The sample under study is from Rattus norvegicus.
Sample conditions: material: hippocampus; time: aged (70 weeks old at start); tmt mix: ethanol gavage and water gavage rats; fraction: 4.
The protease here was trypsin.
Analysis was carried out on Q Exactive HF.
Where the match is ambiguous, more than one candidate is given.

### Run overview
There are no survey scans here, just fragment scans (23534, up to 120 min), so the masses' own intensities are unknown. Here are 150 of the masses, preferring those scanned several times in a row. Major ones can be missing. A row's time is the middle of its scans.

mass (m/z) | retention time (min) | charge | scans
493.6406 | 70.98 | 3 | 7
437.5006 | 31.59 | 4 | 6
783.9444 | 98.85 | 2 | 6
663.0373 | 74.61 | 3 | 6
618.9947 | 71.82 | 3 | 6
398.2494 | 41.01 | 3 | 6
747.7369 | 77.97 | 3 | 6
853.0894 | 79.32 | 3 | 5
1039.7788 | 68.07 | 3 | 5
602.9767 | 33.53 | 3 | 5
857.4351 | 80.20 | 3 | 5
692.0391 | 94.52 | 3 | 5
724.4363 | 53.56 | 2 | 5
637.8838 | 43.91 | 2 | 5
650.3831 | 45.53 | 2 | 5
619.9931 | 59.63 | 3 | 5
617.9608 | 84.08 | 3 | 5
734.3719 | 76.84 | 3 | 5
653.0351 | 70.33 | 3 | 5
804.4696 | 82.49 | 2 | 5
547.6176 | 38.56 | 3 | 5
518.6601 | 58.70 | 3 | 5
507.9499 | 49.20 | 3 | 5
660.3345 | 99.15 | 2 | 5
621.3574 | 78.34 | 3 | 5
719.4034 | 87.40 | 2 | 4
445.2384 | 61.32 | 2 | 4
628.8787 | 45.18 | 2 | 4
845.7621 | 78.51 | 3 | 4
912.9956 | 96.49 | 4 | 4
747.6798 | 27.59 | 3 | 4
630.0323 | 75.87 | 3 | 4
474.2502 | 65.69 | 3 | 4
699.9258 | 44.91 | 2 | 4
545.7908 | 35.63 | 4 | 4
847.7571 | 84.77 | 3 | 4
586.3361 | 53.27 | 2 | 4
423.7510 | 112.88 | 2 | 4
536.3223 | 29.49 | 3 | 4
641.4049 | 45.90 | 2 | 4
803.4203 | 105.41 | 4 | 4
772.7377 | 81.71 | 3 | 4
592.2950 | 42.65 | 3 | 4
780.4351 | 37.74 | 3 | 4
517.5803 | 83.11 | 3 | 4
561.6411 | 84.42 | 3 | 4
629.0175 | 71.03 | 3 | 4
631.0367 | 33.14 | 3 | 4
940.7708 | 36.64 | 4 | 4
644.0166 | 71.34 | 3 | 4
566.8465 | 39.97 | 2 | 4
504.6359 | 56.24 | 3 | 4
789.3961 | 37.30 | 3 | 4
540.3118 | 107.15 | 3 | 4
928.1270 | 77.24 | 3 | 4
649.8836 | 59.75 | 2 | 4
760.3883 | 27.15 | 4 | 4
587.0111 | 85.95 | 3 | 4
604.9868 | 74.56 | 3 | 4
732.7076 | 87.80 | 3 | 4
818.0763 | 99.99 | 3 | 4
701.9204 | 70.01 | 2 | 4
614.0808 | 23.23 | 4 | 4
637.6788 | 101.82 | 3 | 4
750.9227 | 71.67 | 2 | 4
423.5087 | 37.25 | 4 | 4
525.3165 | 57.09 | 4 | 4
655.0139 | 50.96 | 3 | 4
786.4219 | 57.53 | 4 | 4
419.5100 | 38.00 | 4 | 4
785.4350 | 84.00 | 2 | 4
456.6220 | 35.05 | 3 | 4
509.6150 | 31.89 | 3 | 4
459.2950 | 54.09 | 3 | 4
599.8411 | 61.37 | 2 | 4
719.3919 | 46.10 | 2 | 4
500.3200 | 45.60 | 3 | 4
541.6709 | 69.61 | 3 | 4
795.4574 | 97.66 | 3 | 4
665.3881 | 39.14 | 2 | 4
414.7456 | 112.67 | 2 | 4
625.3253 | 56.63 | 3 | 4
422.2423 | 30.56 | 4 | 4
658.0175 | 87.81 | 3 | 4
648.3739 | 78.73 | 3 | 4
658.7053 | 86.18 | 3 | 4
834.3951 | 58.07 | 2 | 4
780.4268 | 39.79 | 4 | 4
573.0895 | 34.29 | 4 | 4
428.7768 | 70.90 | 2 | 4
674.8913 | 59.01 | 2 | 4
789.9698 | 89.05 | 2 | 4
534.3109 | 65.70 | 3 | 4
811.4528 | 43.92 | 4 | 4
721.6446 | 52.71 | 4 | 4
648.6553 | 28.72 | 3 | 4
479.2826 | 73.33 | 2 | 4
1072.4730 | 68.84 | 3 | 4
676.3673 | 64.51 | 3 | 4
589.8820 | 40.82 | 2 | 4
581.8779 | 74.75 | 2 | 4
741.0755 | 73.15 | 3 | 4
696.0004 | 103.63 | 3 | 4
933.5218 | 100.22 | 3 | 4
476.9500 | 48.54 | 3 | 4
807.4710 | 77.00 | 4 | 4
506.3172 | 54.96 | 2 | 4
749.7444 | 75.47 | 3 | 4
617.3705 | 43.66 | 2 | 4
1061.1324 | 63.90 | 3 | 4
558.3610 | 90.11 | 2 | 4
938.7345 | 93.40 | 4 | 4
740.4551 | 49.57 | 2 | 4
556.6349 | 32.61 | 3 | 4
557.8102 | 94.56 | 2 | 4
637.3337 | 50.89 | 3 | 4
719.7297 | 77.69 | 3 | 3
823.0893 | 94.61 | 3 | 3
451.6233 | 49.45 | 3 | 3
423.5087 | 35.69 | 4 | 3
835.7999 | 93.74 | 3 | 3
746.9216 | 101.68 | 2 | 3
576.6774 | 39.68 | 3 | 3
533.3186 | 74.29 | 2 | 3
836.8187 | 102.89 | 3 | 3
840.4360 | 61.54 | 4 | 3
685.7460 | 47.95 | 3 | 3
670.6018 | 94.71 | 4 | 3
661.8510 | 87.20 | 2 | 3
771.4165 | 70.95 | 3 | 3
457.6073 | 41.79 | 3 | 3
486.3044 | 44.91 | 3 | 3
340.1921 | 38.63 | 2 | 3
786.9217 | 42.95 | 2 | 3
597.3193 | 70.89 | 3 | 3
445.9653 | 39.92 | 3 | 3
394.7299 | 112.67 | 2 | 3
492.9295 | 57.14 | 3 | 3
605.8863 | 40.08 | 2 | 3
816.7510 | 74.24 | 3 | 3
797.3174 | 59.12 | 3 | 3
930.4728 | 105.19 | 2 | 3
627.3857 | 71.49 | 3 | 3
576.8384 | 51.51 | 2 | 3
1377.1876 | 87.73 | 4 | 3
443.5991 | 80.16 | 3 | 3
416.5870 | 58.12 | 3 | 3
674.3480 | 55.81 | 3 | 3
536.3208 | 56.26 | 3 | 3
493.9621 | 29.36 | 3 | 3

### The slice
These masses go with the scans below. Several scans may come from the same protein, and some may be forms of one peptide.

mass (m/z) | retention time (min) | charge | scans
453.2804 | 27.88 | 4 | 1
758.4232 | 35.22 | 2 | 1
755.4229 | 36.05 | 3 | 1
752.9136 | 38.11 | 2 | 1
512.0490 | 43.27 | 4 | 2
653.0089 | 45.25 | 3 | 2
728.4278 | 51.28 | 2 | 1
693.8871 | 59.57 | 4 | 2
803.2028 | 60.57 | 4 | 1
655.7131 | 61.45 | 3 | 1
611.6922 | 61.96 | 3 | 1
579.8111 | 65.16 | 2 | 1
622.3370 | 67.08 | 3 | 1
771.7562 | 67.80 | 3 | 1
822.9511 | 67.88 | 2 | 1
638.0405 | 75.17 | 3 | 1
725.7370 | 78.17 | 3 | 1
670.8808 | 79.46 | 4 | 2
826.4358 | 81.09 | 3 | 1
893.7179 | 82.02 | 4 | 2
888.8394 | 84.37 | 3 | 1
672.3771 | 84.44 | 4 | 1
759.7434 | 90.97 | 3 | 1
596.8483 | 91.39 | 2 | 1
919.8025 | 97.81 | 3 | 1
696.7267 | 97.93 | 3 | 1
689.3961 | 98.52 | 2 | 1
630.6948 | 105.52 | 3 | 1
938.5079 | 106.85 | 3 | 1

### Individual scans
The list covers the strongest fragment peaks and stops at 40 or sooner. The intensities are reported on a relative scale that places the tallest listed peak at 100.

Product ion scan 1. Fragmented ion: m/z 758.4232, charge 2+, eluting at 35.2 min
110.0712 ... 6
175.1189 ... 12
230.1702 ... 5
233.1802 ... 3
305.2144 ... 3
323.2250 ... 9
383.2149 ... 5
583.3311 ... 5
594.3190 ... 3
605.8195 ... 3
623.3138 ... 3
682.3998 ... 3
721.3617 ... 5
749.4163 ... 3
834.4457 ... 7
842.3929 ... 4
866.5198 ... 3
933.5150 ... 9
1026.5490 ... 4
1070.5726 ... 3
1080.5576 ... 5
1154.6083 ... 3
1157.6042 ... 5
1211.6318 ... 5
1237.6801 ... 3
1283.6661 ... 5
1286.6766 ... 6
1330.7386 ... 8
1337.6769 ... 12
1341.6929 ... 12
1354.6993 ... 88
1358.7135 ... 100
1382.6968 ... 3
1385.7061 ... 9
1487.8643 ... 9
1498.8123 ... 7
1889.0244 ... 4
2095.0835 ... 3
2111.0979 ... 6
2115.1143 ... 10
Matched peaks:
ion	m/z
y1+	175.1189
y5+	583.3311
y6+	682.3998
y8+	866.5198
y9+	1026.5490
y10+	1154.6083
b4+	721.3617
b5+	834.4457
b6+	933.5150
b7+	1070.5726
b8+	1157.6042
b9-H2O++	605.8195
p-H2O++	749.4163
H immonium	110.0712
whole tag	305.2144
Proposed sequence: [+304.2071]-GQC[+57.0215]ALVHSALR, 99%

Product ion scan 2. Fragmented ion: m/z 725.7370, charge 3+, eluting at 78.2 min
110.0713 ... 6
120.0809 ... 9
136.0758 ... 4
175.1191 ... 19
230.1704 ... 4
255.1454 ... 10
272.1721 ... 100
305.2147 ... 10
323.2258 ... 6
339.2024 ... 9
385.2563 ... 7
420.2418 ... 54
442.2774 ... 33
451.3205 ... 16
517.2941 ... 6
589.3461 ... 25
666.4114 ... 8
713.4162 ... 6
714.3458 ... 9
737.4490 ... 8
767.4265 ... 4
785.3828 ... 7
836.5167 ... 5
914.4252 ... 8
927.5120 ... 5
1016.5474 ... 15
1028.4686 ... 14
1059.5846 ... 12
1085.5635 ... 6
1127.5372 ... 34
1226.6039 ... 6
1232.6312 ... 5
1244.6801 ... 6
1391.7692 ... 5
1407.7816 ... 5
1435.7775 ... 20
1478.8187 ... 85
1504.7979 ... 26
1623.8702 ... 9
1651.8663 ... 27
Matched peaks:
ion	m/z
y1+	451.3205
y3+	666.4114
y4+	737.4490
y5+	836.5167
b3+	714.3458
b4+	785.3828
b5+	914.4252
b6+	1028.4686
b7+	1127.5372
b8+	1226.6039
F immonium	120.0809
whole tag	305.2147
Proposed sequence: [+304.2071]-FDM[+15.9949]AENVVIVASQK[+304.2071], 98%

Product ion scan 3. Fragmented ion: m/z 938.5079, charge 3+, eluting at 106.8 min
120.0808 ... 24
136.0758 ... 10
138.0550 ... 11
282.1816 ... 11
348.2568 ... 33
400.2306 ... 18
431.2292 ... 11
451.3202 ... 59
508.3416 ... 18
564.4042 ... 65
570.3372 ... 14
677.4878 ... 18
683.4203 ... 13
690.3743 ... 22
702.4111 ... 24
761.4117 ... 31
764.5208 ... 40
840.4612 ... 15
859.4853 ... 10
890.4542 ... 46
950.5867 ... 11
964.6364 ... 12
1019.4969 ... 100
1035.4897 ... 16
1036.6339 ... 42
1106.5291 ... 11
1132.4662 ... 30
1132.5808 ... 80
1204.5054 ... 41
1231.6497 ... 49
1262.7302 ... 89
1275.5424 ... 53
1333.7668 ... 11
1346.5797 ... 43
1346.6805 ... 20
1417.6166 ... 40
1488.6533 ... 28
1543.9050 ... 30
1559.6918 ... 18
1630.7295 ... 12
Matched peaks:
ion	m/z
y1+	451.3202
y2+	564.4042
y3+	677.4878
y4+	764.5208
y6+	964.6364
b4+	690.3743
b5+	761.4117
b6+	890.4542
b7+	1019.4969
b8+	1132.5808
b9+	1231.6497
b10+	1346.6805
Proposed sequence: [+304.2071]-NAEAAEEIVDC[+57.0215]ITESLSILK[+304.2071], 99%

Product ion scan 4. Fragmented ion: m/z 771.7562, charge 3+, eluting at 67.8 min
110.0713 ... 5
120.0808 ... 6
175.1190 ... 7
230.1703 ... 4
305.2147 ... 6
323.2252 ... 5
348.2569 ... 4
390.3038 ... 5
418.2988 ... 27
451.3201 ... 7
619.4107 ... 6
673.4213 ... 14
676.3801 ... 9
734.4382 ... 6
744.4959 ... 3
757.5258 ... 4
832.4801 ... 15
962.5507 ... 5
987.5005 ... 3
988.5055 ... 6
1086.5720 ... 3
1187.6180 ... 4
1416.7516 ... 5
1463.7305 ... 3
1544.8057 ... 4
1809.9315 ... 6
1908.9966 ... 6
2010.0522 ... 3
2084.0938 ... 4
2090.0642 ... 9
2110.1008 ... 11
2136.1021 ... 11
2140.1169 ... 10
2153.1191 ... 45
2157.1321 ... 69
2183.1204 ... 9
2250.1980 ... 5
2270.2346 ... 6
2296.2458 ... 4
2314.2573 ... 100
Matched peaks:
ion	m/z
y1+	175.1190
y6+	676.3801
y7+	832.4801
b5+	734.4382
b7+	962.5507
y9-NH3+	987.5005
y10-NH3+	1086.5720
y11-NH3+	1187.6180
y13-NH3+	1463.7305
F immonium	120.0808
whole tag	305.2147
Proposed sequence: [+304.2071]-TVGATVEFTVGDRPVTGFR, 90%

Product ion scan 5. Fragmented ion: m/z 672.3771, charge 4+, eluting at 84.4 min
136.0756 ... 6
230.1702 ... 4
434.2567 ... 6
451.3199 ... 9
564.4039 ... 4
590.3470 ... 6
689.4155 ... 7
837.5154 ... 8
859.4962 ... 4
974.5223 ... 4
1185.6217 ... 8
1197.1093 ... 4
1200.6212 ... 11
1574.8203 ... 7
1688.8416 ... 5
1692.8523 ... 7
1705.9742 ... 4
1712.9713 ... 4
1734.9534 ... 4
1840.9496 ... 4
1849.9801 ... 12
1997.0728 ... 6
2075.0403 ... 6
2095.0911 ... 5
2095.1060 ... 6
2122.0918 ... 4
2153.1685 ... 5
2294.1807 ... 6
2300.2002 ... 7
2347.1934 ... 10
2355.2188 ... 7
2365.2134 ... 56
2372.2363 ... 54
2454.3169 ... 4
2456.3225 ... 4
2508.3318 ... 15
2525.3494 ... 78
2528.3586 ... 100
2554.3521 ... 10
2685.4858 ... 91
Matched peaks:
ion	m/z
y1+	451.3199
y2+	564.4039
y4+	837.5154
y5+	974.5223
y9+	1705.9742
b1+	434.2567
b3+	590.3470
b4+	689.4155
b10+	1712.9713
b11+	1849.9801
Y immonium	136.0756
Proposed sequence: [+304.2071]-EVGVYEALK[+304.2071]DDSWLK[+304.2071] with a sodium ion in place of a proton (+21.982 Da) (unlocalised), 40%

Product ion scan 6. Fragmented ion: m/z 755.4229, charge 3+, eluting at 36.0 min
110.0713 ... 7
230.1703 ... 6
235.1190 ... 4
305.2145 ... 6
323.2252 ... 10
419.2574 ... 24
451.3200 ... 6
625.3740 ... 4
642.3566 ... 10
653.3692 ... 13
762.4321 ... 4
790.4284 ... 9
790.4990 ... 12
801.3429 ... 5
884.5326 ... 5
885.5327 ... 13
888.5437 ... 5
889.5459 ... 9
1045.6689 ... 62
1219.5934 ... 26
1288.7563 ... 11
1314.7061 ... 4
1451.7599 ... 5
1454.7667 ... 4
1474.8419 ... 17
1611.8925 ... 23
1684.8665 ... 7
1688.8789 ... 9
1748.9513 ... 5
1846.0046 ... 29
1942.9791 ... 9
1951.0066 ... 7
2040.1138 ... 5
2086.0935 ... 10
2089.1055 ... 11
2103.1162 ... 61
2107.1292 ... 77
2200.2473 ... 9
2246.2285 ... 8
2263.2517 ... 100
Matched peaks:
ion	m/z
y1+	451.3200
y4+	790.4990
y6+	1045.6689
y9+	1288.7563
y10+	1474.8419
y11+	1611.8925
y12+	1748.9513
y13+	1846.0046
b1+	419.2574
b3+	653.3692
b4+	790.4284
b8+	1219.5934
a3+	625.3740
a4+	762.4321
H immonium	110.0713
whole tag	305.2145
Proposed sequence: [+304.2071]-NPHHWGADVRPEIK[+304.2071], 99%

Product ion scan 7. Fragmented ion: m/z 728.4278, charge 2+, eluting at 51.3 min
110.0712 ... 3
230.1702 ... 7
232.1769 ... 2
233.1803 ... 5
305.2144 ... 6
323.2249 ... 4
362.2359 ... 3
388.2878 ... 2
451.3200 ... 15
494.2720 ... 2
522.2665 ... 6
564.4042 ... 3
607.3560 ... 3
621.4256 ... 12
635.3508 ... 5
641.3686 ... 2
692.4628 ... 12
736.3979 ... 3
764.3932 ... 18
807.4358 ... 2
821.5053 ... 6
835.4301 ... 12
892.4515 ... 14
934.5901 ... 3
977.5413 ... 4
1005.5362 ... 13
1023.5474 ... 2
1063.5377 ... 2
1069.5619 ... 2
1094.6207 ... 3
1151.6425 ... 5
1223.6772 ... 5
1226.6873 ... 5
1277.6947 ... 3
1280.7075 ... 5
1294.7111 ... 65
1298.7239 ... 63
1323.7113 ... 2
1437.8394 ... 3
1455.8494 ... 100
Matched peaks:
ion	m/z
y1+	451.3200
y2+	564.4042
y3+	621.4256
y4+	692.4628
y5+	821.5053
y6+	934.5901
y7+	1094.6207
b1+	362.2359
b2+	522.2665
b3+	635.3508
b4+	764.3932
b5+	835.4301
b6+	892.4515
b7+	1005.5362
a2+	494.2720
a3+	607.3560
a4+	736.3979
a5+	807.4358
a7+	977.5413
p+	1455.8494
whole tag	305.2144
Proposed sequence: [+304.2071]-GC[+57.0215]LEAGIK[+304.2071], 99%

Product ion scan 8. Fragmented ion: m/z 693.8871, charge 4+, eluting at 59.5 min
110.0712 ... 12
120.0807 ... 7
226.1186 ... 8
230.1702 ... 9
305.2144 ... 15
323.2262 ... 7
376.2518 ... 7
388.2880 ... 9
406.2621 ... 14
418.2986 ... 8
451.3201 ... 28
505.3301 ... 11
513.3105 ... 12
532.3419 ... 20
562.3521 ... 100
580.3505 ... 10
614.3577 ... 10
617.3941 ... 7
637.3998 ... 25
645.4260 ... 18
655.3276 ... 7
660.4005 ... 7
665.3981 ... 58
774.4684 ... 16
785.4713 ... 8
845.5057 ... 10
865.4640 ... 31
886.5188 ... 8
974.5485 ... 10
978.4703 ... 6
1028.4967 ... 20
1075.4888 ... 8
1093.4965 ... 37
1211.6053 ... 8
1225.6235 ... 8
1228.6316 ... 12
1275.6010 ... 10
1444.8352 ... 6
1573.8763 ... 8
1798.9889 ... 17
Matched peaks:
ion	m/z
y6+	655.3276
y8+	865.4640
y10+	1444.8352
y11+	1573.8763
y13+	1798.9889
b1+	418.2986
b2+	532.3419
b3+	645.4260
b4+	774.4684
b5+	845.5057
b6+	974.5485
H immonium	110.0712
F immonium	120.0807
whole tag	305.2144
Proposed sequence: [+304.2071]-INLEAEPQEFK[+304.2071]PIGTAHNR, 99%

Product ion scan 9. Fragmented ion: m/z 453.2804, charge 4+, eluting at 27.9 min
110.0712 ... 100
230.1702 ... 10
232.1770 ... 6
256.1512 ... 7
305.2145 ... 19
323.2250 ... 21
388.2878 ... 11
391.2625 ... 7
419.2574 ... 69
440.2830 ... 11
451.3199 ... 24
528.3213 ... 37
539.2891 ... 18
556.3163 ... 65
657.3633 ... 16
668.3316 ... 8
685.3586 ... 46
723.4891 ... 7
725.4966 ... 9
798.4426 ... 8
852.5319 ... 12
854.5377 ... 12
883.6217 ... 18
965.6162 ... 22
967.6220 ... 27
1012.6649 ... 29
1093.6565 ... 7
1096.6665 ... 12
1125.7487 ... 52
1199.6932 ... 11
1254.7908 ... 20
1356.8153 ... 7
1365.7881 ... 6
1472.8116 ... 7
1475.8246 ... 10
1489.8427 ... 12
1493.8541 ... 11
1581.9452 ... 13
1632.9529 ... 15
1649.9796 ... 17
Matched peaks:
ion	m/z
y1+	451.3199
y2+	883.6217
y3+	1012.6649
y4+	1125.7487
y5+	1254.7908
b1+	419.2574
b2+	556.3163
b3+	685.3586
b4+	798.4426
b2-NH3+	539.2891
b3-NH3+	668.3316
a1+	391.2625
a2+	528.3213
a3+	657.3633
H immonium	110.0712
whole tag	305.2145
Proposed sequence: [+304.2071]-NHELEK[+304.2071]K[+304.2071], 99%

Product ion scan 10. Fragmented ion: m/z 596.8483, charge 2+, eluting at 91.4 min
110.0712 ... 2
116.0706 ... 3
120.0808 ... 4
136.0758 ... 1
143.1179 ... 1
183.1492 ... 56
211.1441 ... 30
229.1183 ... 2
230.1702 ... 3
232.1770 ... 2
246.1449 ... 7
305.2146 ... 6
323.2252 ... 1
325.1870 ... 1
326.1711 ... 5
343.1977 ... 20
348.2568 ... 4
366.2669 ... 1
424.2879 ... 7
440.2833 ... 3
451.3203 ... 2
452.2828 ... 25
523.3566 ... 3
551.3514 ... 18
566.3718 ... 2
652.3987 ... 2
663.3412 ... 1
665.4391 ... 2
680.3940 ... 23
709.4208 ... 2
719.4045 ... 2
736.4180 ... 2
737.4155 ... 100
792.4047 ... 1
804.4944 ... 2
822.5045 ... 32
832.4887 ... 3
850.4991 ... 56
Matched peaks:
ion	m/z
y2+	246.1449
y3+	343.1977
b1+	452.2828
b2+	551.3514
b3+	680.3940
b4+	737.4155
b5+	850.4991
y2-NH3+	229.1183
y3-H2O+	325.1870
y3-NH3+	326.1711
b4-H2O+	719.4045
b5-H2O+	832.4887
a1+	424.2879
a2+	523.3566
a3+	652.3987
a4+	709.4208
a5+	822.5045
int LP-CO	183.1492
int LP	211.1441
F immonium	120.0808
whole tag	305.2146
Proposed sequence: [+304.2071]-FVEGLPIN, 99%

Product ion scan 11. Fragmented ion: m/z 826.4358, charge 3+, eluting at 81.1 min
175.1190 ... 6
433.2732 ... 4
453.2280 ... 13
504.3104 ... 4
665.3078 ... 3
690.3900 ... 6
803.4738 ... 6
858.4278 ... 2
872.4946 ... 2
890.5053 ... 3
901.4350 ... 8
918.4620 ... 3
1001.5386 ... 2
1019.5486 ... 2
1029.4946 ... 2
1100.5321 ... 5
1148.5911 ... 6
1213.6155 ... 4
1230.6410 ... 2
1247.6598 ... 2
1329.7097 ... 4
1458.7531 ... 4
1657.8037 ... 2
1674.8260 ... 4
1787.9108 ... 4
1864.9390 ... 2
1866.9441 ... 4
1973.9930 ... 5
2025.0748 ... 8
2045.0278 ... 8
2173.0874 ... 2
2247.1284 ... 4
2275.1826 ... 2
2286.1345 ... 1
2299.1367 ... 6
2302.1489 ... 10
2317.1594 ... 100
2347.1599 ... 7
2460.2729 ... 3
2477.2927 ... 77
Matched peaks:
ion	m/z
y1+	175.1190
y3+	453.2280
y5+	665.3078
y7+	918.4620
y10+	1230.6410
y11+	1329.7097
y12+	1458.7531
y14+	1674.8260
y15+	1787.9108
y16+	1973.9930
y17+	2045.0278
b1+	433.2732
b2+	504.3104
b3+	690.3900
b4+	803.4738
b5+	890.5053
b6+	1019.5486
b7+	1148.5911
b8+	1247.6598
b15+	2025.0748
y7-NH3+	901.4350
y8-NH3+	1029.4946
y9-NH3+	1100.5321
y10-NH3+	1213.6155
y14-NH3+	1657.8037
b5-H2O+	872.4946
b6-H2O+	1001.5386
p+	2477.2927
Proposed sequence: [+304.2071]-QAWLSEEVLAQPRPDMFR, 99%

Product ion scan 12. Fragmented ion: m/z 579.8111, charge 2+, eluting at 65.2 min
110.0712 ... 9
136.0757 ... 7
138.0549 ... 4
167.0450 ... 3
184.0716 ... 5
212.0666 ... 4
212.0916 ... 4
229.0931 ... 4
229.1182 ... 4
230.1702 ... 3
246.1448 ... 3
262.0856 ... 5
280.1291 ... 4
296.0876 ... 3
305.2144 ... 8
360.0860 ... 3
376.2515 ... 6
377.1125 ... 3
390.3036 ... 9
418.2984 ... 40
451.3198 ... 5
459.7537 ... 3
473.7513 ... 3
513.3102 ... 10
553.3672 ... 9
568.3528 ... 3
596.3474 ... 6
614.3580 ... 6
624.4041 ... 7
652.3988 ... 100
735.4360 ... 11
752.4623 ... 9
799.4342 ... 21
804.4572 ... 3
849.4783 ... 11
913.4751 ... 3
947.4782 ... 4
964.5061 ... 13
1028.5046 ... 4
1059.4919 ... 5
Matched peaks:
ion	m/z
y2+	246.1448
b1+	418.2984
b3+	652.3988
b4+	799.4342
b5+	913.4751
y2-NH3+	229.1182
b4-CH4SO+	735.4360
b5-CH4SO+	849.4783
a1+	390.3036
a2+	553.3672
a3+	624.4041
int NN	229.0931
int M[+15.9949]N	262.0856
Y immonium	136.0757
whole tag	305.2144
Proposed sequence: [+304.2071]-LYAM[+15.9949]NNI, 90%

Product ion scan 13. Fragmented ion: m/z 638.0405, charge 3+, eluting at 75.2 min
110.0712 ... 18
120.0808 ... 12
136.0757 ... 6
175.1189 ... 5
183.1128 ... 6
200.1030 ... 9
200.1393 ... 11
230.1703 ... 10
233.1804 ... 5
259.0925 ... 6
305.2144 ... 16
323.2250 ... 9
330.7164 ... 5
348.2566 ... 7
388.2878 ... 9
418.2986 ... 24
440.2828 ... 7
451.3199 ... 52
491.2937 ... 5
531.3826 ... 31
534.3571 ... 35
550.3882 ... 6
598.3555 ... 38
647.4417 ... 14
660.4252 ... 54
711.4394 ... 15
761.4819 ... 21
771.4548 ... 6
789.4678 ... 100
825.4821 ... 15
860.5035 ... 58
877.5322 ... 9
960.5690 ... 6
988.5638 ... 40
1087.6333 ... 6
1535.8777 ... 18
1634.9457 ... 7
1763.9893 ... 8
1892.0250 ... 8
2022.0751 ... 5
Matched peaks:
ion	m/z
y1+	451.3199
y2+	598.3555
y3+	711.4394
y4+	825.4821
b1+	418.2986
b2+	531.3826
b3+	660.4252
b4+	789.4678
b5+	860.5035
b6+	988.5638
b7+	1087.6333
y2-CH4SO+	534.3571
y3-CH4SO+	647.4417
y4-CH4SO+	761.4819
b4-H2O+	771.4548
a6+	960.5690
int AQ	200.1030
int EE	259.0925
whole tag	305.2144
Proposed sequence: [+304.2071]-LLEEAQVNIM[+15.9949]K[+304.2071], 99%

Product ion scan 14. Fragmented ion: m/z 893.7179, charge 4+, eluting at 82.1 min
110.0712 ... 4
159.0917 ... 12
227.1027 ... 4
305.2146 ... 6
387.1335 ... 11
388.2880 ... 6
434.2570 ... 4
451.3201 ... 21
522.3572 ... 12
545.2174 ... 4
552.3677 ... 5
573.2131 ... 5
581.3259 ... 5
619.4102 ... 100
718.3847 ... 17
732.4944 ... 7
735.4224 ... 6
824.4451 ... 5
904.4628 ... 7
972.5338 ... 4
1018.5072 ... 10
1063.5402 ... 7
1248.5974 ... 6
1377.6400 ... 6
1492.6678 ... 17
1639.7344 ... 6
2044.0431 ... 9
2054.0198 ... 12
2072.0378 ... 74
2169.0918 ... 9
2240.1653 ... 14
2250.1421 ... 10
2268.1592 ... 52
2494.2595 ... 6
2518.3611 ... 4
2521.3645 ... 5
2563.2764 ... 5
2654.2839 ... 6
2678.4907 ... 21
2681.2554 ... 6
Matched peaks:
ion	m/z
y1+	451.3201
y2+	522.3572
y3+	619.4102
y4+	732.4944
b1+	434.2570
b2+	581.3259
b3+	718.3847
b4+	904.4628
b5+	1018.5072
b7+	1248.5974
b8+	1377.6400
b9+	1492.6678
b10+	1639.7344
b11+	2072.0378
b12+	2169.0918
b13+	2268.1592
b15+	2494.2595
b16+	2654.2839
b11-H2O+	2054.0198
b13-H2O+	2250.1421
a11+	2044.0431
a13+	2240.1653
int PE	227.1027
int PEC[+57.0215]	387.1335
int PEC[+57.0215]W	573.2131
int EDFK[+304.2071]	824.4451
H immonium	110.0712
W immonium	159.0917
whole tag	305.2146
Proposed sequence: [+304.2071]-EFHWNTEEDFK[+304.2071]PVPEC[+57.0215]WIPAK[+304.2071], 99%

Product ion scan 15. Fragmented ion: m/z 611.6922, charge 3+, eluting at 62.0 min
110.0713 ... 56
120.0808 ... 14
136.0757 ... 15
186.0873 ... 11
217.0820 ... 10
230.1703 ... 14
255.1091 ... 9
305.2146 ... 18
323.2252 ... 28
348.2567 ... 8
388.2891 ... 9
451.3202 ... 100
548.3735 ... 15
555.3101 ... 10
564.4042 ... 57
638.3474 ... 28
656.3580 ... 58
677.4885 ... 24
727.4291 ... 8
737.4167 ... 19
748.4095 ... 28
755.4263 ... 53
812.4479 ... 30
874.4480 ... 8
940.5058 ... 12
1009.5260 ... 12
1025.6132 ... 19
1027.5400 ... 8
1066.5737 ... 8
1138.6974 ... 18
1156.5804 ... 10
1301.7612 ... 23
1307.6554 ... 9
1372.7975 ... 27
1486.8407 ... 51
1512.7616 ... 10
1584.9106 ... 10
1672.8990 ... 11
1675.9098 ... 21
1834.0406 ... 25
Matched peaks:
ion	m/z
y1+	451.3202
y2+	564.4042
y3+	677.4885
b2+	555.3101
b3+	656.3580
b4+	755.4263
b5+	812.4479
b6+	940.5058
b7+	1027.5400
b8+	1156.5804
b3-H2O+	638.3474
b4-H2O+	737.4167
b7-H2O+	1009.5260
a4+	727.4291
int GQ	186.0873
int SE	217.0820
Y immonium	136.0757
whole tag	305.2146
Proposed sequence: [+304.2071]-SYTVGQSELIK[+304.2071], 99%

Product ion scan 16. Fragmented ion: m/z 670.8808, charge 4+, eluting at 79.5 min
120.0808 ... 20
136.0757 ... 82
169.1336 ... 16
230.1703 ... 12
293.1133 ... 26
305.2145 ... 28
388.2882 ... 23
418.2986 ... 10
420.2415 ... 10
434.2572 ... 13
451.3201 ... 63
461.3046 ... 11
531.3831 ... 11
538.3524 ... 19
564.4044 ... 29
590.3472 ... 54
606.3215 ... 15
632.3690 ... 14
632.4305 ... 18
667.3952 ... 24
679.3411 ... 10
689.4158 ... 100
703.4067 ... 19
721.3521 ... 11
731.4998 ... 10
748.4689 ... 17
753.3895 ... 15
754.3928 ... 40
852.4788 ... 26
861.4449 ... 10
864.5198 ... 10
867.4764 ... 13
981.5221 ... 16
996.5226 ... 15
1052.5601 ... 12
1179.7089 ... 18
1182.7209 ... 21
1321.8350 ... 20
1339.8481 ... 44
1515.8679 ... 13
Matched peaks:
ion	m/z
y1+	451.3201
y2+	564.4044
y7+	1515.8679
b1+	434.2572
b3+	590.3472
b4+	689.4158
b5+	852.4788
b6+	981.5221
b7+	1052.5601
y3-H2O+	748.4689
int YE	293.1133
Y immonium	136.0757
whole tag	305.2145
Proposed sequence: [+304.2071]-EVGVYEALK[+304.2071]DDSW[+15.9949]LK[+304.2071], 70%

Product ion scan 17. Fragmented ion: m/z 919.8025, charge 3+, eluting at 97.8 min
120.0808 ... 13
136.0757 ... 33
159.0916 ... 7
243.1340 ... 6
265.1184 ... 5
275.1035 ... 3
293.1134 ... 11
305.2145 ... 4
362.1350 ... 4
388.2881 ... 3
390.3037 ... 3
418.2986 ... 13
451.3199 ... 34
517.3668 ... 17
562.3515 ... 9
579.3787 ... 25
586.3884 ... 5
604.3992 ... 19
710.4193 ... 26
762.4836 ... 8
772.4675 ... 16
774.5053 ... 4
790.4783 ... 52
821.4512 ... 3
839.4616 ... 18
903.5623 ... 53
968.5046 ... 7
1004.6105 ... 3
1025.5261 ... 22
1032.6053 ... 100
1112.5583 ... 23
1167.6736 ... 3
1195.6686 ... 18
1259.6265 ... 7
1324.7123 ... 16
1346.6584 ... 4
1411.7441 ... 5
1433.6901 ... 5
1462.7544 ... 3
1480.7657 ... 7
Matched peaks:
ion	m/z
y1+	451.3199
y2+	579.3787
y3+	710.4193
y4+	839.4616
y5+	968.5046
y6+	1025.5261
y7+	1112.5583
y8+	1259.6265
y9+	1346.6584
y10+	1433.6901
b1+	418.2986
b2+	517.3668
b3+	604.3992
b4+	790.4783
b5+	903.5623
b6+	1032.6053
b7+	1195.6686
b8+	1324.7123
b9+	1411.7441
y2-NH3+	562.3515
y4-H2O+	821.4512
b3-H2O+	586.3884
b4-H2O+	772.4675
b10-H2O+	1480.7657
a1+	390.3037
a4+	762.4836
a6+	1004.6105
a7+	1167.6736
int LE	243.1340
int EY-CO	265.1184
int EY-H2O	275.1035
int EY	293.1134
F immonium	120.0808
Y immonium	136.0757
W immonium	159.0916
whole tag	305.2145
Proposed sequence: [+304.2071]-IVSWLEYESSFSGEEMQK[+304.2071], 99%

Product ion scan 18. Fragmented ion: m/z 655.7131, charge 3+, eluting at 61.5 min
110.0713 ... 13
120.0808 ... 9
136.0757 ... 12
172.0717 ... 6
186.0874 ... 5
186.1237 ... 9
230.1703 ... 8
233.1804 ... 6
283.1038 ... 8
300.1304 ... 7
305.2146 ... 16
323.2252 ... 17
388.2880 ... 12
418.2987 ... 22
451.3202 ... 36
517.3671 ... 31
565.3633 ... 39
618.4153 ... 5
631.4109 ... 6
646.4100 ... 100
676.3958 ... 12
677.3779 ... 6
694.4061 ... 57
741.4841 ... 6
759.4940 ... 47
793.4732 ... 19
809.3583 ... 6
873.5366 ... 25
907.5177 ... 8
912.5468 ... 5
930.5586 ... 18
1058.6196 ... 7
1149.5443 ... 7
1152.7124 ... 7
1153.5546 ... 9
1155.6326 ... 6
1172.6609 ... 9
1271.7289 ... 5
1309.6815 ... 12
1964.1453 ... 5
Matched peaks:
ion	m/z
y1+	451.3202
y2+	565.3633
y3+	694.4061
y4+	793.4732
y5+	907.5177
b1+	418.2987
b2+	517.3671
b3+	646.4100
b4+	759.4940
b5+	873.5366
b6+	930.5586
b7+	1058.6196
b8+	1172.6609
b9+	1271.7289
y3-H2O+	676.3958
y3-NH3+	677.3779
b4-H2O+	741.4841
b6-H2O+	912.5468
b8-NH3+	1155.6326
a3+	618.4153
int NG	172.0717
int GQ	186.0874
int NGQ	300.1304
whole tag	305.2146
Proposed sequence: [+304.2071]-LVEINGQNVENK[+304.2071], 99%

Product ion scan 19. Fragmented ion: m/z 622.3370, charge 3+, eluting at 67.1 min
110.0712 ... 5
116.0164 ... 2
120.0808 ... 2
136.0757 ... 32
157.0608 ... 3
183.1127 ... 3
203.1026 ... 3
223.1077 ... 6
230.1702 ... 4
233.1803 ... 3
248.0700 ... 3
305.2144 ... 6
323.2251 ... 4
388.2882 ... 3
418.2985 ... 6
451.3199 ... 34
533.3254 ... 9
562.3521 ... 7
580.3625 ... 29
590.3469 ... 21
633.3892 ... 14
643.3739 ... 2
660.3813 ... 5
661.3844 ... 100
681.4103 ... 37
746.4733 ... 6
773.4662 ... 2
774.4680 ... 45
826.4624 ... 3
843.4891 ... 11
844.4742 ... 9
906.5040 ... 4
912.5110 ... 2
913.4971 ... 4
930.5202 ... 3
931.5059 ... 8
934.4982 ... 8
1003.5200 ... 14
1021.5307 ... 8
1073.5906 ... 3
Matched peaks:
ion	m/z
y1+	451.3199
y2+	580.3625
y3+	681.4103
y4+	844.4742
y5+	931.5059
b1+	418.2985
b2+	533.3254
b3+	590.3469
b4+	661.3844
b5+	774.4680
b6+	934.4982
b7+	1021.5307
y4-H2O+	826.4624
y5-H2O+	913.4971
b4-H2O+	643.3739
b7-H2O+	1003.5200
a3+	562.3521
a4+	633.3892
a5+	746.4733
a6+	906.5040
int C[+57.0215]S	248.0700
Y immonium	136.0757
whole tag	305.2144
Proposed sequence: [+304.2071]-LDGALC[+57.0215]SYTEK[+304.2071], 99%

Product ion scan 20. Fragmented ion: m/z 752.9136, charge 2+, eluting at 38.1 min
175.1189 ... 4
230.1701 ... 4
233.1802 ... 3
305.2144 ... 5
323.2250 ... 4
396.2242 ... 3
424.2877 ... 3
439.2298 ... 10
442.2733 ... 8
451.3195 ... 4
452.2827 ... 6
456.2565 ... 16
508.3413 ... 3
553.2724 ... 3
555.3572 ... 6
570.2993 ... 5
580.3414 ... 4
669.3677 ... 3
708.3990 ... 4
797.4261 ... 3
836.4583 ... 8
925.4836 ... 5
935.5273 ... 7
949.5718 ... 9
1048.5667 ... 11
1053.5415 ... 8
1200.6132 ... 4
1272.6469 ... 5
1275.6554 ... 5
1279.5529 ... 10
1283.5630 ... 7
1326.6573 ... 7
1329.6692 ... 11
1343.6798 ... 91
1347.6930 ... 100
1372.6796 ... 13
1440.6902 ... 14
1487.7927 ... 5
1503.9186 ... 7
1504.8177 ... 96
Matched peaks:
ion	m/z
y1+	175.1189
y4+	456.2565
y5+	570.2993
y6+	669.3677
y7+	797.4261
y8+	925.4836
y9+	1053.5415
b1+	452.2827
b2+	580.3414
b3+	708.3990
b4+	836.4583
b5+	935.5273
y4-NH3+	439.2298
y5-NH3+	553.2724
a1+	424.2877
p+	1504.8177
whole tag	305.2144
Proposed sequence: [+304.2071]-FQQQVNPPSR, 99%

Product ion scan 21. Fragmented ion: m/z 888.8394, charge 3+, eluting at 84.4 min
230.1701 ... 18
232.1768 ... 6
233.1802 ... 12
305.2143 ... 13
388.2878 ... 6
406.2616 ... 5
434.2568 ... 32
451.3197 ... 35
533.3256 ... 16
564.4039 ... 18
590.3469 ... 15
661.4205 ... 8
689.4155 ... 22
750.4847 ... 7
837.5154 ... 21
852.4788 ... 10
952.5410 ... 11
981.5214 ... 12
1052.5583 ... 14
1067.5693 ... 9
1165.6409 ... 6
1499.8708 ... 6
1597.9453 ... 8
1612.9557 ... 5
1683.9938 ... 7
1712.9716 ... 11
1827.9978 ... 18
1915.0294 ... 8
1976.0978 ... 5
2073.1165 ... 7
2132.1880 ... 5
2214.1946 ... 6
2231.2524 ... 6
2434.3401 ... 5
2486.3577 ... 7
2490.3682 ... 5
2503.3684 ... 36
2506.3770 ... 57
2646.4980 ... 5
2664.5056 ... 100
Matched peaks:
ion	m/z
y1+	451.3197
y2+	564.4039
y3+	750.4847
y4+	837.5154
y5+	952.5410
y6+	1067.5693
y7+	1499.8708
y8+	1612.9557
y9+	1683.9938
y11+	1976.0978
y13+	2132.1880
y14+	2231.2524
b1+	434.2568
b2+	533.3256
b3+	590.3469
b4+	689.4155
b5+	852.4788
b6+	981.5214
b7+	1052.5583
b8+	1165.6409
b9+	1597.9453
b10+	1712.9716
b11+	1827.9978
b12+	1915.0294
b14+	2214.1946
a1+	406.2616
a4+	661.4205
p+	2664.5056
whole tag	305.2143
Proposed sequence: [+304.2071]-EVGVYEALK[+304.2071]DDSWLK[+304.2071], 99%

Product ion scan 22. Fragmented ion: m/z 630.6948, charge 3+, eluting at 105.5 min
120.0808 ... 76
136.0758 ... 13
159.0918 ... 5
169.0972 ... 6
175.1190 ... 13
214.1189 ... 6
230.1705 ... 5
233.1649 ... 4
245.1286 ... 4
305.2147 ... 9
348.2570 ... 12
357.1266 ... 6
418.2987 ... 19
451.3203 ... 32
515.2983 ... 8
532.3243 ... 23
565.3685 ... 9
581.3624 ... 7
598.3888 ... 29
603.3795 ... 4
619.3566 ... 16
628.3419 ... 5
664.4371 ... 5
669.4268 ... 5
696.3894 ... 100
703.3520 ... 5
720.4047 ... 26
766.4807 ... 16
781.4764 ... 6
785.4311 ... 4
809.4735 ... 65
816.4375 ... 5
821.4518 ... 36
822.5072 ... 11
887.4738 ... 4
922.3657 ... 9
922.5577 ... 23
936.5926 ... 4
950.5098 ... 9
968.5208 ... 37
Matched peaks:
ion	m/z
y1+	175.1190
y4+	532.3243
y5+	619.3566
y6+	720.4047
y7+	821.4518
y8+	968.5208
b1+	418.2987
b2+	581.3624
b3+	696.3894
b4+	809.4735
b5+	922.5577
y4-NH3+	515.2983
y8-H2O+	950.5098
a4+	781.4764
int PF	245.1286
F immonium	120.0808
Y immonium	136.0758
whole tag	305.2147
Proposed sequence: [+304.2071]-LYDLLFTTSPFLR, 99%

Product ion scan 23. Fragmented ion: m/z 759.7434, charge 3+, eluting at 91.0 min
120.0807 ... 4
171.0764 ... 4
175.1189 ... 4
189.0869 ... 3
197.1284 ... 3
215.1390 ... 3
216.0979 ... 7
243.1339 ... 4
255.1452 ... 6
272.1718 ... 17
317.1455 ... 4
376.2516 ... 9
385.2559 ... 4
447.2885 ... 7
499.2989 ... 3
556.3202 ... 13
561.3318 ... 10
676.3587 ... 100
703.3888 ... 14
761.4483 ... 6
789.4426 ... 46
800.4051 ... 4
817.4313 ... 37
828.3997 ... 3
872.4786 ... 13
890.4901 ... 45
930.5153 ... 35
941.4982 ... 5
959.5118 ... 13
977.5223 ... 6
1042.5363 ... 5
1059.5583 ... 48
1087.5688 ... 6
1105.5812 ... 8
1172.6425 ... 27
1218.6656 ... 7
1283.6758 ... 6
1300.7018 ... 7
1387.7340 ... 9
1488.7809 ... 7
Matched peaks:
ion	m/z
y1+	175.1189
y2+	272.1718
y3+	385.2559
y4+	499.2989
y5+	556.3202
y6+	703.3888
y7+	817.4313
y8+	930.5153
y9+	1059.5583
y10+	1172.6425
y11+	1300.7018
y12+	1387.7340
y13+	1488.7809
b1+	376.2516
b2+	447.2885
b3+	561.3318
b4+	676.3587
b5+	789.4426
b6+	890.4901
b7+	977.5223
b8+	1105.5812
b9+	1218.6656
y2-NH3+	255.1452
y7-NH3+	800.4051
y9-NH3+	1042.5363
y11-NH3+	1283.6758
b6-H2O+	872.4786
b7-H2O+	959.5118
b8-H2O+	1087.5688
a5+	761.4483
int TS-H2O	171.0764
int TS	189.0869
int IT-H2O	197.1284
int IT	215.1390
int SQ	216.0979
int LE	243.1339
int TSQ	317.1455
F immonium	120.0807
Proposed sequence: [+304.2071]-AANDITSQLEINFGNLPR, 99%

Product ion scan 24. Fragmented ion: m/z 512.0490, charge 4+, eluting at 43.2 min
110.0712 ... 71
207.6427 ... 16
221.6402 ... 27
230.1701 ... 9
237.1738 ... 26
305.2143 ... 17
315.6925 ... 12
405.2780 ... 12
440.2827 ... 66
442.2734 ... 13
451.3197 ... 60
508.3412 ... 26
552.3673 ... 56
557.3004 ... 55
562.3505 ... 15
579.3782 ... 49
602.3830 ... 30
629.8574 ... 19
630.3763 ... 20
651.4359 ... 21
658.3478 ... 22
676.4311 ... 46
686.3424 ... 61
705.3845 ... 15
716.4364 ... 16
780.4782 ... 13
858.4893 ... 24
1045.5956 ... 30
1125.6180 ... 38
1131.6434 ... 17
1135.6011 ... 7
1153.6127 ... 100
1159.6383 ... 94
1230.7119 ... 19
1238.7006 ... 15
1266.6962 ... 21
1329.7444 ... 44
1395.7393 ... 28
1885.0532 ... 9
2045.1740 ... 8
Matched peaks:
ion	m/z
y1+	451.3197
y2+	508.3412
y3+	579.3782
y4+	716.4364
b3+	705.3845
b6+	1045.5956
b7+	1159.6383
b8++	629.8574
b9+	1329.7444
y3-NH3+	562.3505
a7+	1131.6434
p+	2045.1740
H immonium	110.0712
whole tag	305.2143
Proposed sequence: [+304.2071]-REDLLNNVAHAGK[+304.2071], 99%

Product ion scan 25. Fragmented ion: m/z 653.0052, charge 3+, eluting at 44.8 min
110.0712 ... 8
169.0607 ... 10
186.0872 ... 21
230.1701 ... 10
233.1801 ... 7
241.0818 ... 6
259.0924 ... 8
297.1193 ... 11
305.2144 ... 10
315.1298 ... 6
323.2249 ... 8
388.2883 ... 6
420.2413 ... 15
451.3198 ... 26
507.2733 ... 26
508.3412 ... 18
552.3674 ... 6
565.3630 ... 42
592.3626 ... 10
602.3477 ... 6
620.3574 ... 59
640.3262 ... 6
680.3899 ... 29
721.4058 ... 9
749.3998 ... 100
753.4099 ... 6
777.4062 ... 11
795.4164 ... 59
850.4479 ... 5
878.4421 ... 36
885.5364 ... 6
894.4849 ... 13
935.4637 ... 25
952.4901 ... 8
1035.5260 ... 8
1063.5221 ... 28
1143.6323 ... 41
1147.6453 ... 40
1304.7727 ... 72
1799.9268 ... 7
Matched peaks:
ion	m/z
y1+	451.3198
y2+	508.3412
y3+	565.3630
y4+	680.3899
y5+	795.4164
y6+	894.4849
b1+	420.2413
b2+	507.2733
b3+	620.3574
b4+	749.3998
b5+	878.4421
b6+	935.4637
b7+	1063.5221
y5-H2O+	777.4062
b3-H2O+	602.3477
a3+	592.3626
a4+	721.4058
a5+	850.4479
a7+	1035.5260
int GQ	186.0872
int EE-H2O	241.0818
int EE	259.0924
int EGQ-H2O	297.1193
int EGQ	315.1298
whole tag	305.2144
Proposed sequence: [+304.2071]-DSLEEGQVDDGGK[+304.2071], 99%

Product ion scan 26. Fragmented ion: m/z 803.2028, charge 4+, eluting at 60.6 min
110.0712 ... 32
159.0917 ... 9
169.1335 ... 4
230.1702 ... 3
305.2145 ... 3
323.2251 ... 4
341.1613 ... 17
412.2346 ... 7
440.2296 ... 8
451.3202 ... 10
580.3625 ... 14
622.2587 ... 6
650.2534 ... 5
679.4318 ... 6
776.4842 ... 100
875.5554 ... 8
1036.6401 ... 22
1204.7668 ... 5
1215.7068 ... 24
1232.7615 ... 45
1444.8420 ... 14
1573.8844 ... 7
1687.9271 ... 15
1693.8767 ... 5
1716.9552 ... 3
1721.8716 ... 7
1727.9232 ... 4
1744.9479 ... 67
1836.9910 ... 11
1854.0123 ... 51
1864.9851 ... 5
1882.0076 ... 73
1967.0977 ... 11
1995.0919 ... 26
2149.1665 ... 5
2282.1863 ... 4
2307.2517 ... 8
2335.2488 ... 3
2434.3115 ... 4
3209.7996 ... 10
Matched peaks:
ion	m/z
y1+	451.3202
y2+	580.3625
y3+	679.4318
y4+	776.4842
y5+	875.5554
y8+	1215.7068
b4+	1036.6401
b6+	1232.7615
b8+	1444.8420
b9+	1573.8844
b10+	1687.9271
b11+	1744.9479
b12+	1882.0076
b13+	1995.0919
b15+	2149.1665
b16+	2335.2488
b17+	2434.3115
b11-NH3+	1727.9232
b12-NH3+	1864.9851
a6+	1204.7668
a11+	1716.9552
a12+	1854.0123
a13+	1967.0977
a16+	2307.2517
p+	3209.7996
int PGW	341.1613
int PGWV	440.2296
int PDENGH	650.2534
H immonium	110.0712
W immonium	159.0917
whole tag	305.2145
Proposed sequence: [+304.2071]-QNGK[+304.2071]PVPDENGHIPGWVPVEK[+304.2071], 99%

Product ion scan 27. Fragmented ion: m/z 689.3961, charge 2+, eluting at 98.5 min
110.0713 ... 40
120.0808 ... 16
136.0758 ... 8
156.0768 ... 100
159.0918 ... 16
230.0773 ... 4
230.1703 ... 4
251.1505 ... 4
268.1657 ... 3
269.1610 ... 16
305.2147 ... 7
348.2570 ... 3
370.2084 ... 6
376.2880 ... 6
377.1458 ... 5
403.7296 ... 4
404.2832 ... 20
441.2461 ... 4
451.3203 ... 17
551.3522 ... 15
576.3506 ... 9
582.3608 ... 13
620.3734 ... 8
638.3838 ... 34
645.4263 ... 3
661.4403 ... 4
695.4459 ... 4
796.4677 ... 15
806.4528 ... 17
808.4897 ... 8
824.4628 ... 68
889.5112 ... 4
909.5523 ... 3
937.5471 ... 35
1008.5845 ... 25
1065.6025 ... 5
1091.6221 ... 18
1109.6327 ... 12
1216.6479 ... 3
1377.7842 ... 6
Matched peaks:
ion	m/z
y1+	156.0768
y2+	269.1610
y3+	370.2084
y4+	441.2461
b1+	404.2832
b2+	551.3522
b3+	638.3838
b4+	824.4628
b5+	937.5471
b6+	1008.5845
b7+	1109.6327
y2-H2O+	251.1505
b3-H2O+	620.3734
b4-H2O+	806.4528
b7-H2O+	1091.6221
a1+	376.2880
a4+	796.4677
a5+	909.5523
p+	1377.7842
H immonium	110.0713
F immonium	120.0808
W immonium	159.0918
whole tag	305.2147
Proposed sequence: [+304.2071]-VFSWLATLH, 99%

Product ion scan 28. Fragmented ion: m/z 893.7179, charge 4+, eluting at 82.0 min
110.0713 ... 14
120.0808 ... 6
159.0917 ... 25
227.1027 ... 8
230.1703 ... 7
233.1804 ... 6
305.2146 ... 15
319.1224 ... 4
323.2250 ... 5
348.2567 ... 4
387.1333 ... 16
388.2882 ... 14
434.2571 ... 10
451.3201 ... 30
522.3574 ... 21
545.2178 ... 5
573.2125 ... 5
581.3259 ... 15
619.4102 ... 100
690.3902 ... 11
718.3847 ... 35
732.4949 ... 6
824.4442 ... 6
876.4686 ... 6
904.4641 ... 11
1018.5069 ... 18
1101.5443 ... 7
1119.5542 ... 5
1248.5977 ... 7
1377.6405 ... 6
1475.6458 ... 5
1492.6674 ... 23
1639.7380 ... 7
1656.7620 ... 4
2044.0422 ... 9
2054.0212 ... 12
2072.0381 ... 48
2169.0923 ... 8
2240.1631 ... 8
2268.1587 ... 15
Same precursor as scan 14 and at about the same time. The peaks in common include that scan's b10+, b11+, b12+, b13+, y1+, y2+, y3+ and y4+.
Matched peaks:
ion	m/z
y1+	451.3201
y2+	522.3574
y3+	619.4102
y4+	732.4949
b1+	434.2571
b2+	581.3259
b3+	718.3847
b4+	904.4641
b5+	1018.5069
b6+	1119.5542
b7+	1248.5977
b8+	1377.6405
b9+	1492.6674
b10+	1639.7380
b11+	2072.0381
b12+	2169.0923
b13+	2268.1587
b6-H2O+	1101.5443
b9-NH3+	1475.6458
b11-H2O+	2054.0212
a3+	690.3902
a4+	876.4686
a11+	2044.0422
a13+	2240.1631
int PE	227.1027
int PEC[+57.0215]	387.1333
int PEC[+57.0215]W	573.2125
int EDFK[+304.2071]	824.4442
H immonium	110.0713
F immonium	120.0808
W immonium	159.0917
whole tag	305.2146
Proposed sequence: [+304.2071]-EFHWNTEEDFK[+304.2071]PVPEC[+57.0215]WIPAK[+304.2071], 99%

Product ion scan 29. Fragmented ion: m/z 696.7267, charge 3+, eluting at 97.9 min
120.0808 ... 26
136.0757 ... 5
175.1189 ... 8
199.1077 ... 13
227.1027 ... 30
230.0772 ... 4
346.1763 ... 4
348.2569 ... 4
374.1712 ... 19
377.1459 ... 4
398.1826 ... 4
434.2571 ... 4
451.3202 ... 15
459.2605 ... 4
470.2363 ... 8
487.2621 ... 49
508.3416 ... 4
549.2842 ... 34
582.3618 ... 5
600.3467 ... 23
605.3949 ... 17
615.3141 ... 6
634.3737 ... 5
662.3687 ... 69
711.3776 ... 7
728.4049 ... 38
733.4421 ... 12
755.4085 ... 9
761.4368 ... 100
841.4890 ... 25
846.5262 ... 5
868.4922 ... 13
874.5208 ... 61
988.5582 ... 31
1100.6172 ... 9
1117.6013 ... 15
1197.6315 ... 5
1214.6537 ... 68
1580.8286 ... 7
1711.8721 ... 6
Matched peaks:
ion	m/z
y1+	175.1189
y4+	487.2621
y5+	600.3467
y6+	728.4049
y7+	841.4890
y8+	988.5582
y9+	1117.6013
y10+	1214.6537
b1+	434.2571
b2+	549.2842
b3+	662.3687
b4+	761.4368
b5+	874.5208
b7+	1100.6172
y4-NH3+	470.2363
y6-NH3+	711.3776
y10-NH3+	1197.6315
a3+	634.3737
a4+	733.4421
a5+	846.5262
int PE-CO	199.1077
int PE	227.1027
int PEF	374.1712
int PEFLQ	615.3141
F immonium	120.0808
Proposed sequence: [+304.2071]-EDLVLPEFLQLPSQR, 99%

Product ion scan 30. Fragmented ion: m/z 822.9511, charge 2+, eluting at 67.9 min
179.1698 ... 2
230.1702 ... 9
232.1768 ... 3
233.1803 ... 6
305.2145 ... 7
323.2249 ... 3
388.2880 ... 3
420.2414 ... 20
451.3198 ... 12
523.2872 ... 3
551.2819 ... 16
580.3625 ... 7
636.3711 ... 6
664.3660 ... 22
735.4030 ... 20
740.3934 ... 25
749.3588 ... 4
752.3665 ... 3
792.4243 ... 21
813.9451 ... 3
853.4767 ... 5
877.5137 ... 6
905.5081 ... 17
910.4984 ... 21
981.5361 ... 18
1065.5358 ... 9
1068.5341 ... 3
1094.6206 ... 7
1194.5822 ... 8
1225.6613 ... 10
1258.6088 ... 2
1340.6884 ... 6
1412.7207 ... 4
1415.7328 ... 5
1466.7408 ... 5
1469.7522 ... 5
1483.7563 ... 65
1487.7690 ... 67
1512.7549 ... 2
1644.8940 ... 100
Matched peaks:
ion	m/z
y1+	451.3198
y2+	580.3625
y3+	740.3934
y4+	853.4767
y5+	910.4984
y6+	981.5361
y7+	1094.6206
y8+	1225.6613
b1+	420.2414
b2+	551.2819
b3+	664.3660
b4+	735.4030
b5+	792.4243
b6+	905.5081
b7+	1065.5358
b8+	1194.5822
a2+	523.2872
a3+	636.3711
a6+	877.5137
p-H2O++	813.9451
p+	1644.8940
whole tag	305.2145
Proposed sequence: [+304.2071]-DMLAGIC[+57.0215]EK[+304.2071], 99%

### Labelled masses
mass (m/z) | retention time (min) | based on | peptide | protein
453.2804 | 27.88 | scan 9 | [+304.2071]-NHELEK[+304.2071]K[+304.2071] | Myo18a
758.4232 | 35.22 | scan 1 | [+304.2071]-GQC[+57.0215]ALVHSALR | Tanc1
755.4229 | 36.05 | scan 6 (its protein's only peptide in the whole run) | [+304.2071]-NPHHWGADVRPEIK[+304.2071] | Scd2 (rests on one peptide)
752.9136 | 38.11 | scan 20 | [+304.2071]-FQQQVNPPSR | Tanc1
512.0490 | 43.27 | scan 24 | [+304.2071]-REDLLNNVAHAGK[+304.2071] | Abat
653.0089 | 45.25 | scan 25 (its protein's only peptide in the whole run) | [+304.2071]-DSLEEGQVDDGGK[+304.2071] | Tmcc1 (rests on one peptide)
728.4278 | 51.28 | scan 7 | [+304.2071]-GC[+57.0215]LEAGIK[+304.2071] | Nlrx1
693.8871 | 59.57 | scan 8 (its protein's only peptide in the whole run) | [+304.2071]-INLEAEPQEFK[+304.2071]PIGTAHNR | Pdlim3 (rests on one peptide)
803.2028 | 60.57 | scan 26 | [+304.2071]-QNGK[+304.2071]PVPDENGHIPGWVPVEK[+304.2071] | RNA ligase 1 (Q6AXM9)
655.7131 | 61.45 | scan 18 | [+304.2071]-LVEINGQNVENK[+304.2071] | Myo18a
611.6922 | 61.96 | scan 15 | [+304.2071]-SYTVGQSELIK[+304.2071] | Huwe1
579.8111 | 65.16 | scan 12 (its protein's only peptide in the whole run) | [+304.2071]-LYAM[+15.9949]NNI | Ube2n (rests on one peptide)
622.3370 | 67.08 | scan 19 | [+304.2071]-LDGALC[+57.0215]SYTEK[+304.2071] | Upp1
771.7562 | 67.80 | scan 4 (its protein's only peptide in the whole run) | [+304.2071]-TVGATVEFTVGDRPVTGFR | Unc119b (rests on one peptide)
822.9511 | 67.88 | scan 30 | [+304.2071]-DMLAGIC[+57.0215]EK[+304.2071] | Rgs14
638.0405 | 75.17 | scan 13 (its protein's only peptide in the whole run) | [+304.2071]-LLEEAQVNIM[+15.9949]K[+304.2071] | Etl4 (rests on one peptide)
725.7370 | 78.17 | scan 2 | [+304.2071]-FDM[+15.9949]AENVVIVASQK[+304.2071] | Huwe1
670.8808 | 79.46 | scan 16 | [+304.2071]-EVGVYEALK[+304.2071]DDSW[+15.9949]LK[+304.2071] (uncertain) | Mdh1, if the peptide is right
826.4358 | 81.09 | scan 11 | [+304.2071]-QAWLSEEVLAQPRPDMFR | Rgs14
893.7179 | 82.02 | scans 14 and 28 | [+304.2071]-EFHWNTEEDFK[+304.2071]PVPEC[+57.0215]WIPAK[+304.2071] | RNA ligase 1 (Q6AXM9)
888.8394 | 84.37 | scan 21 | [+304.2071]-EVGVYEALK[+304.2071]DDSWLK[+304.2071] | Mdh1
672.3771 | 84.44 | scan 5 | [+304.2071]-EVGVYEALK[+304.2071]DDSWLK[+304.2071] and a sodium ion in place of a proton (+21.982 Da), position not fixed by the fragments (only a guess) | Mdh1, if the peptide is right
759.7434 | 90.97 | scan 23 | [+304.2071]-AANDITSQLEINFGNLPR | Habp4
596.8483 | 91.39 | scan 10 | [+304.2071]-FVEGLPIN | Mdh1
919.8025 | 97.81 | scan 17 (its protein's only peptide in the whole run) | [+304.2071]-IVSWLEYESSFSGEEMQK[+304.2071] | Fkbp4 (rests on one peptide)
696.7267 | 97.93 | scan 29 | [+304.2071]-EDLVLPEFLQLPSQR | Rgs14
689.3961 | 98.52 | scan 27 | [+304.2071]-VFSWLATLH | Mt-co1
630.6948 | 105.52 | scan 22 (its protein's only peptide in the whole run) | [+304.2071]-LYDLLFTTSPFLR | Gramd1b (rests on one peptide)
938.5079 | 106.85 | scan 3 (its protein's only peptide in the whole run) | [+304.2071]-NAEAAEEIVDC[+57.0215]ITESLSILK[+304.2071] | U2surp (rests on one peptide)

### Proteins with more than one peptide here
- Scans 1 and 20: 2 peptides of Protein TANC1 (Tanc1, Q6F6B3). These scans cover residues 991-1001 and 1723-1732 of its 1849 residues.
- Scans 2 and 15: 2 peptides of E3 ubiquitin-protein ligase HUWE1 (Huwe1, P51593). These scans cover residues 2170-2180 and 3762-3775 of its 4454 residues.
- Scans 9 and 18: 2 peptides of Unconventional myosin-XVIIIa (Myo18a, D3ZFD0). These scans cover residues 276-287 and 1443-1449 of its 2044 residues.
- Scans 10 and 21: 2 peptides of Malate dehydrogenase, cytoplasmic (Mdh1, O88989). These scans cover residues 206-220 and 299-306 of its 334 residues. Scans 5 and 16 may belong here too.
- Scans 11, 29 and 30: 3 peptides of Regulator of G-protein signaling 14 (Rgs14, O08773). These scans cover residues 139-156, 324-332 and 522-536 of its 544 residues.
- Scans 14, 26 and 28: 2 peptides of RNA ligase 1 (Q6AXM9). These scans cover residues 102-122 and 127-147 of its 325 residues.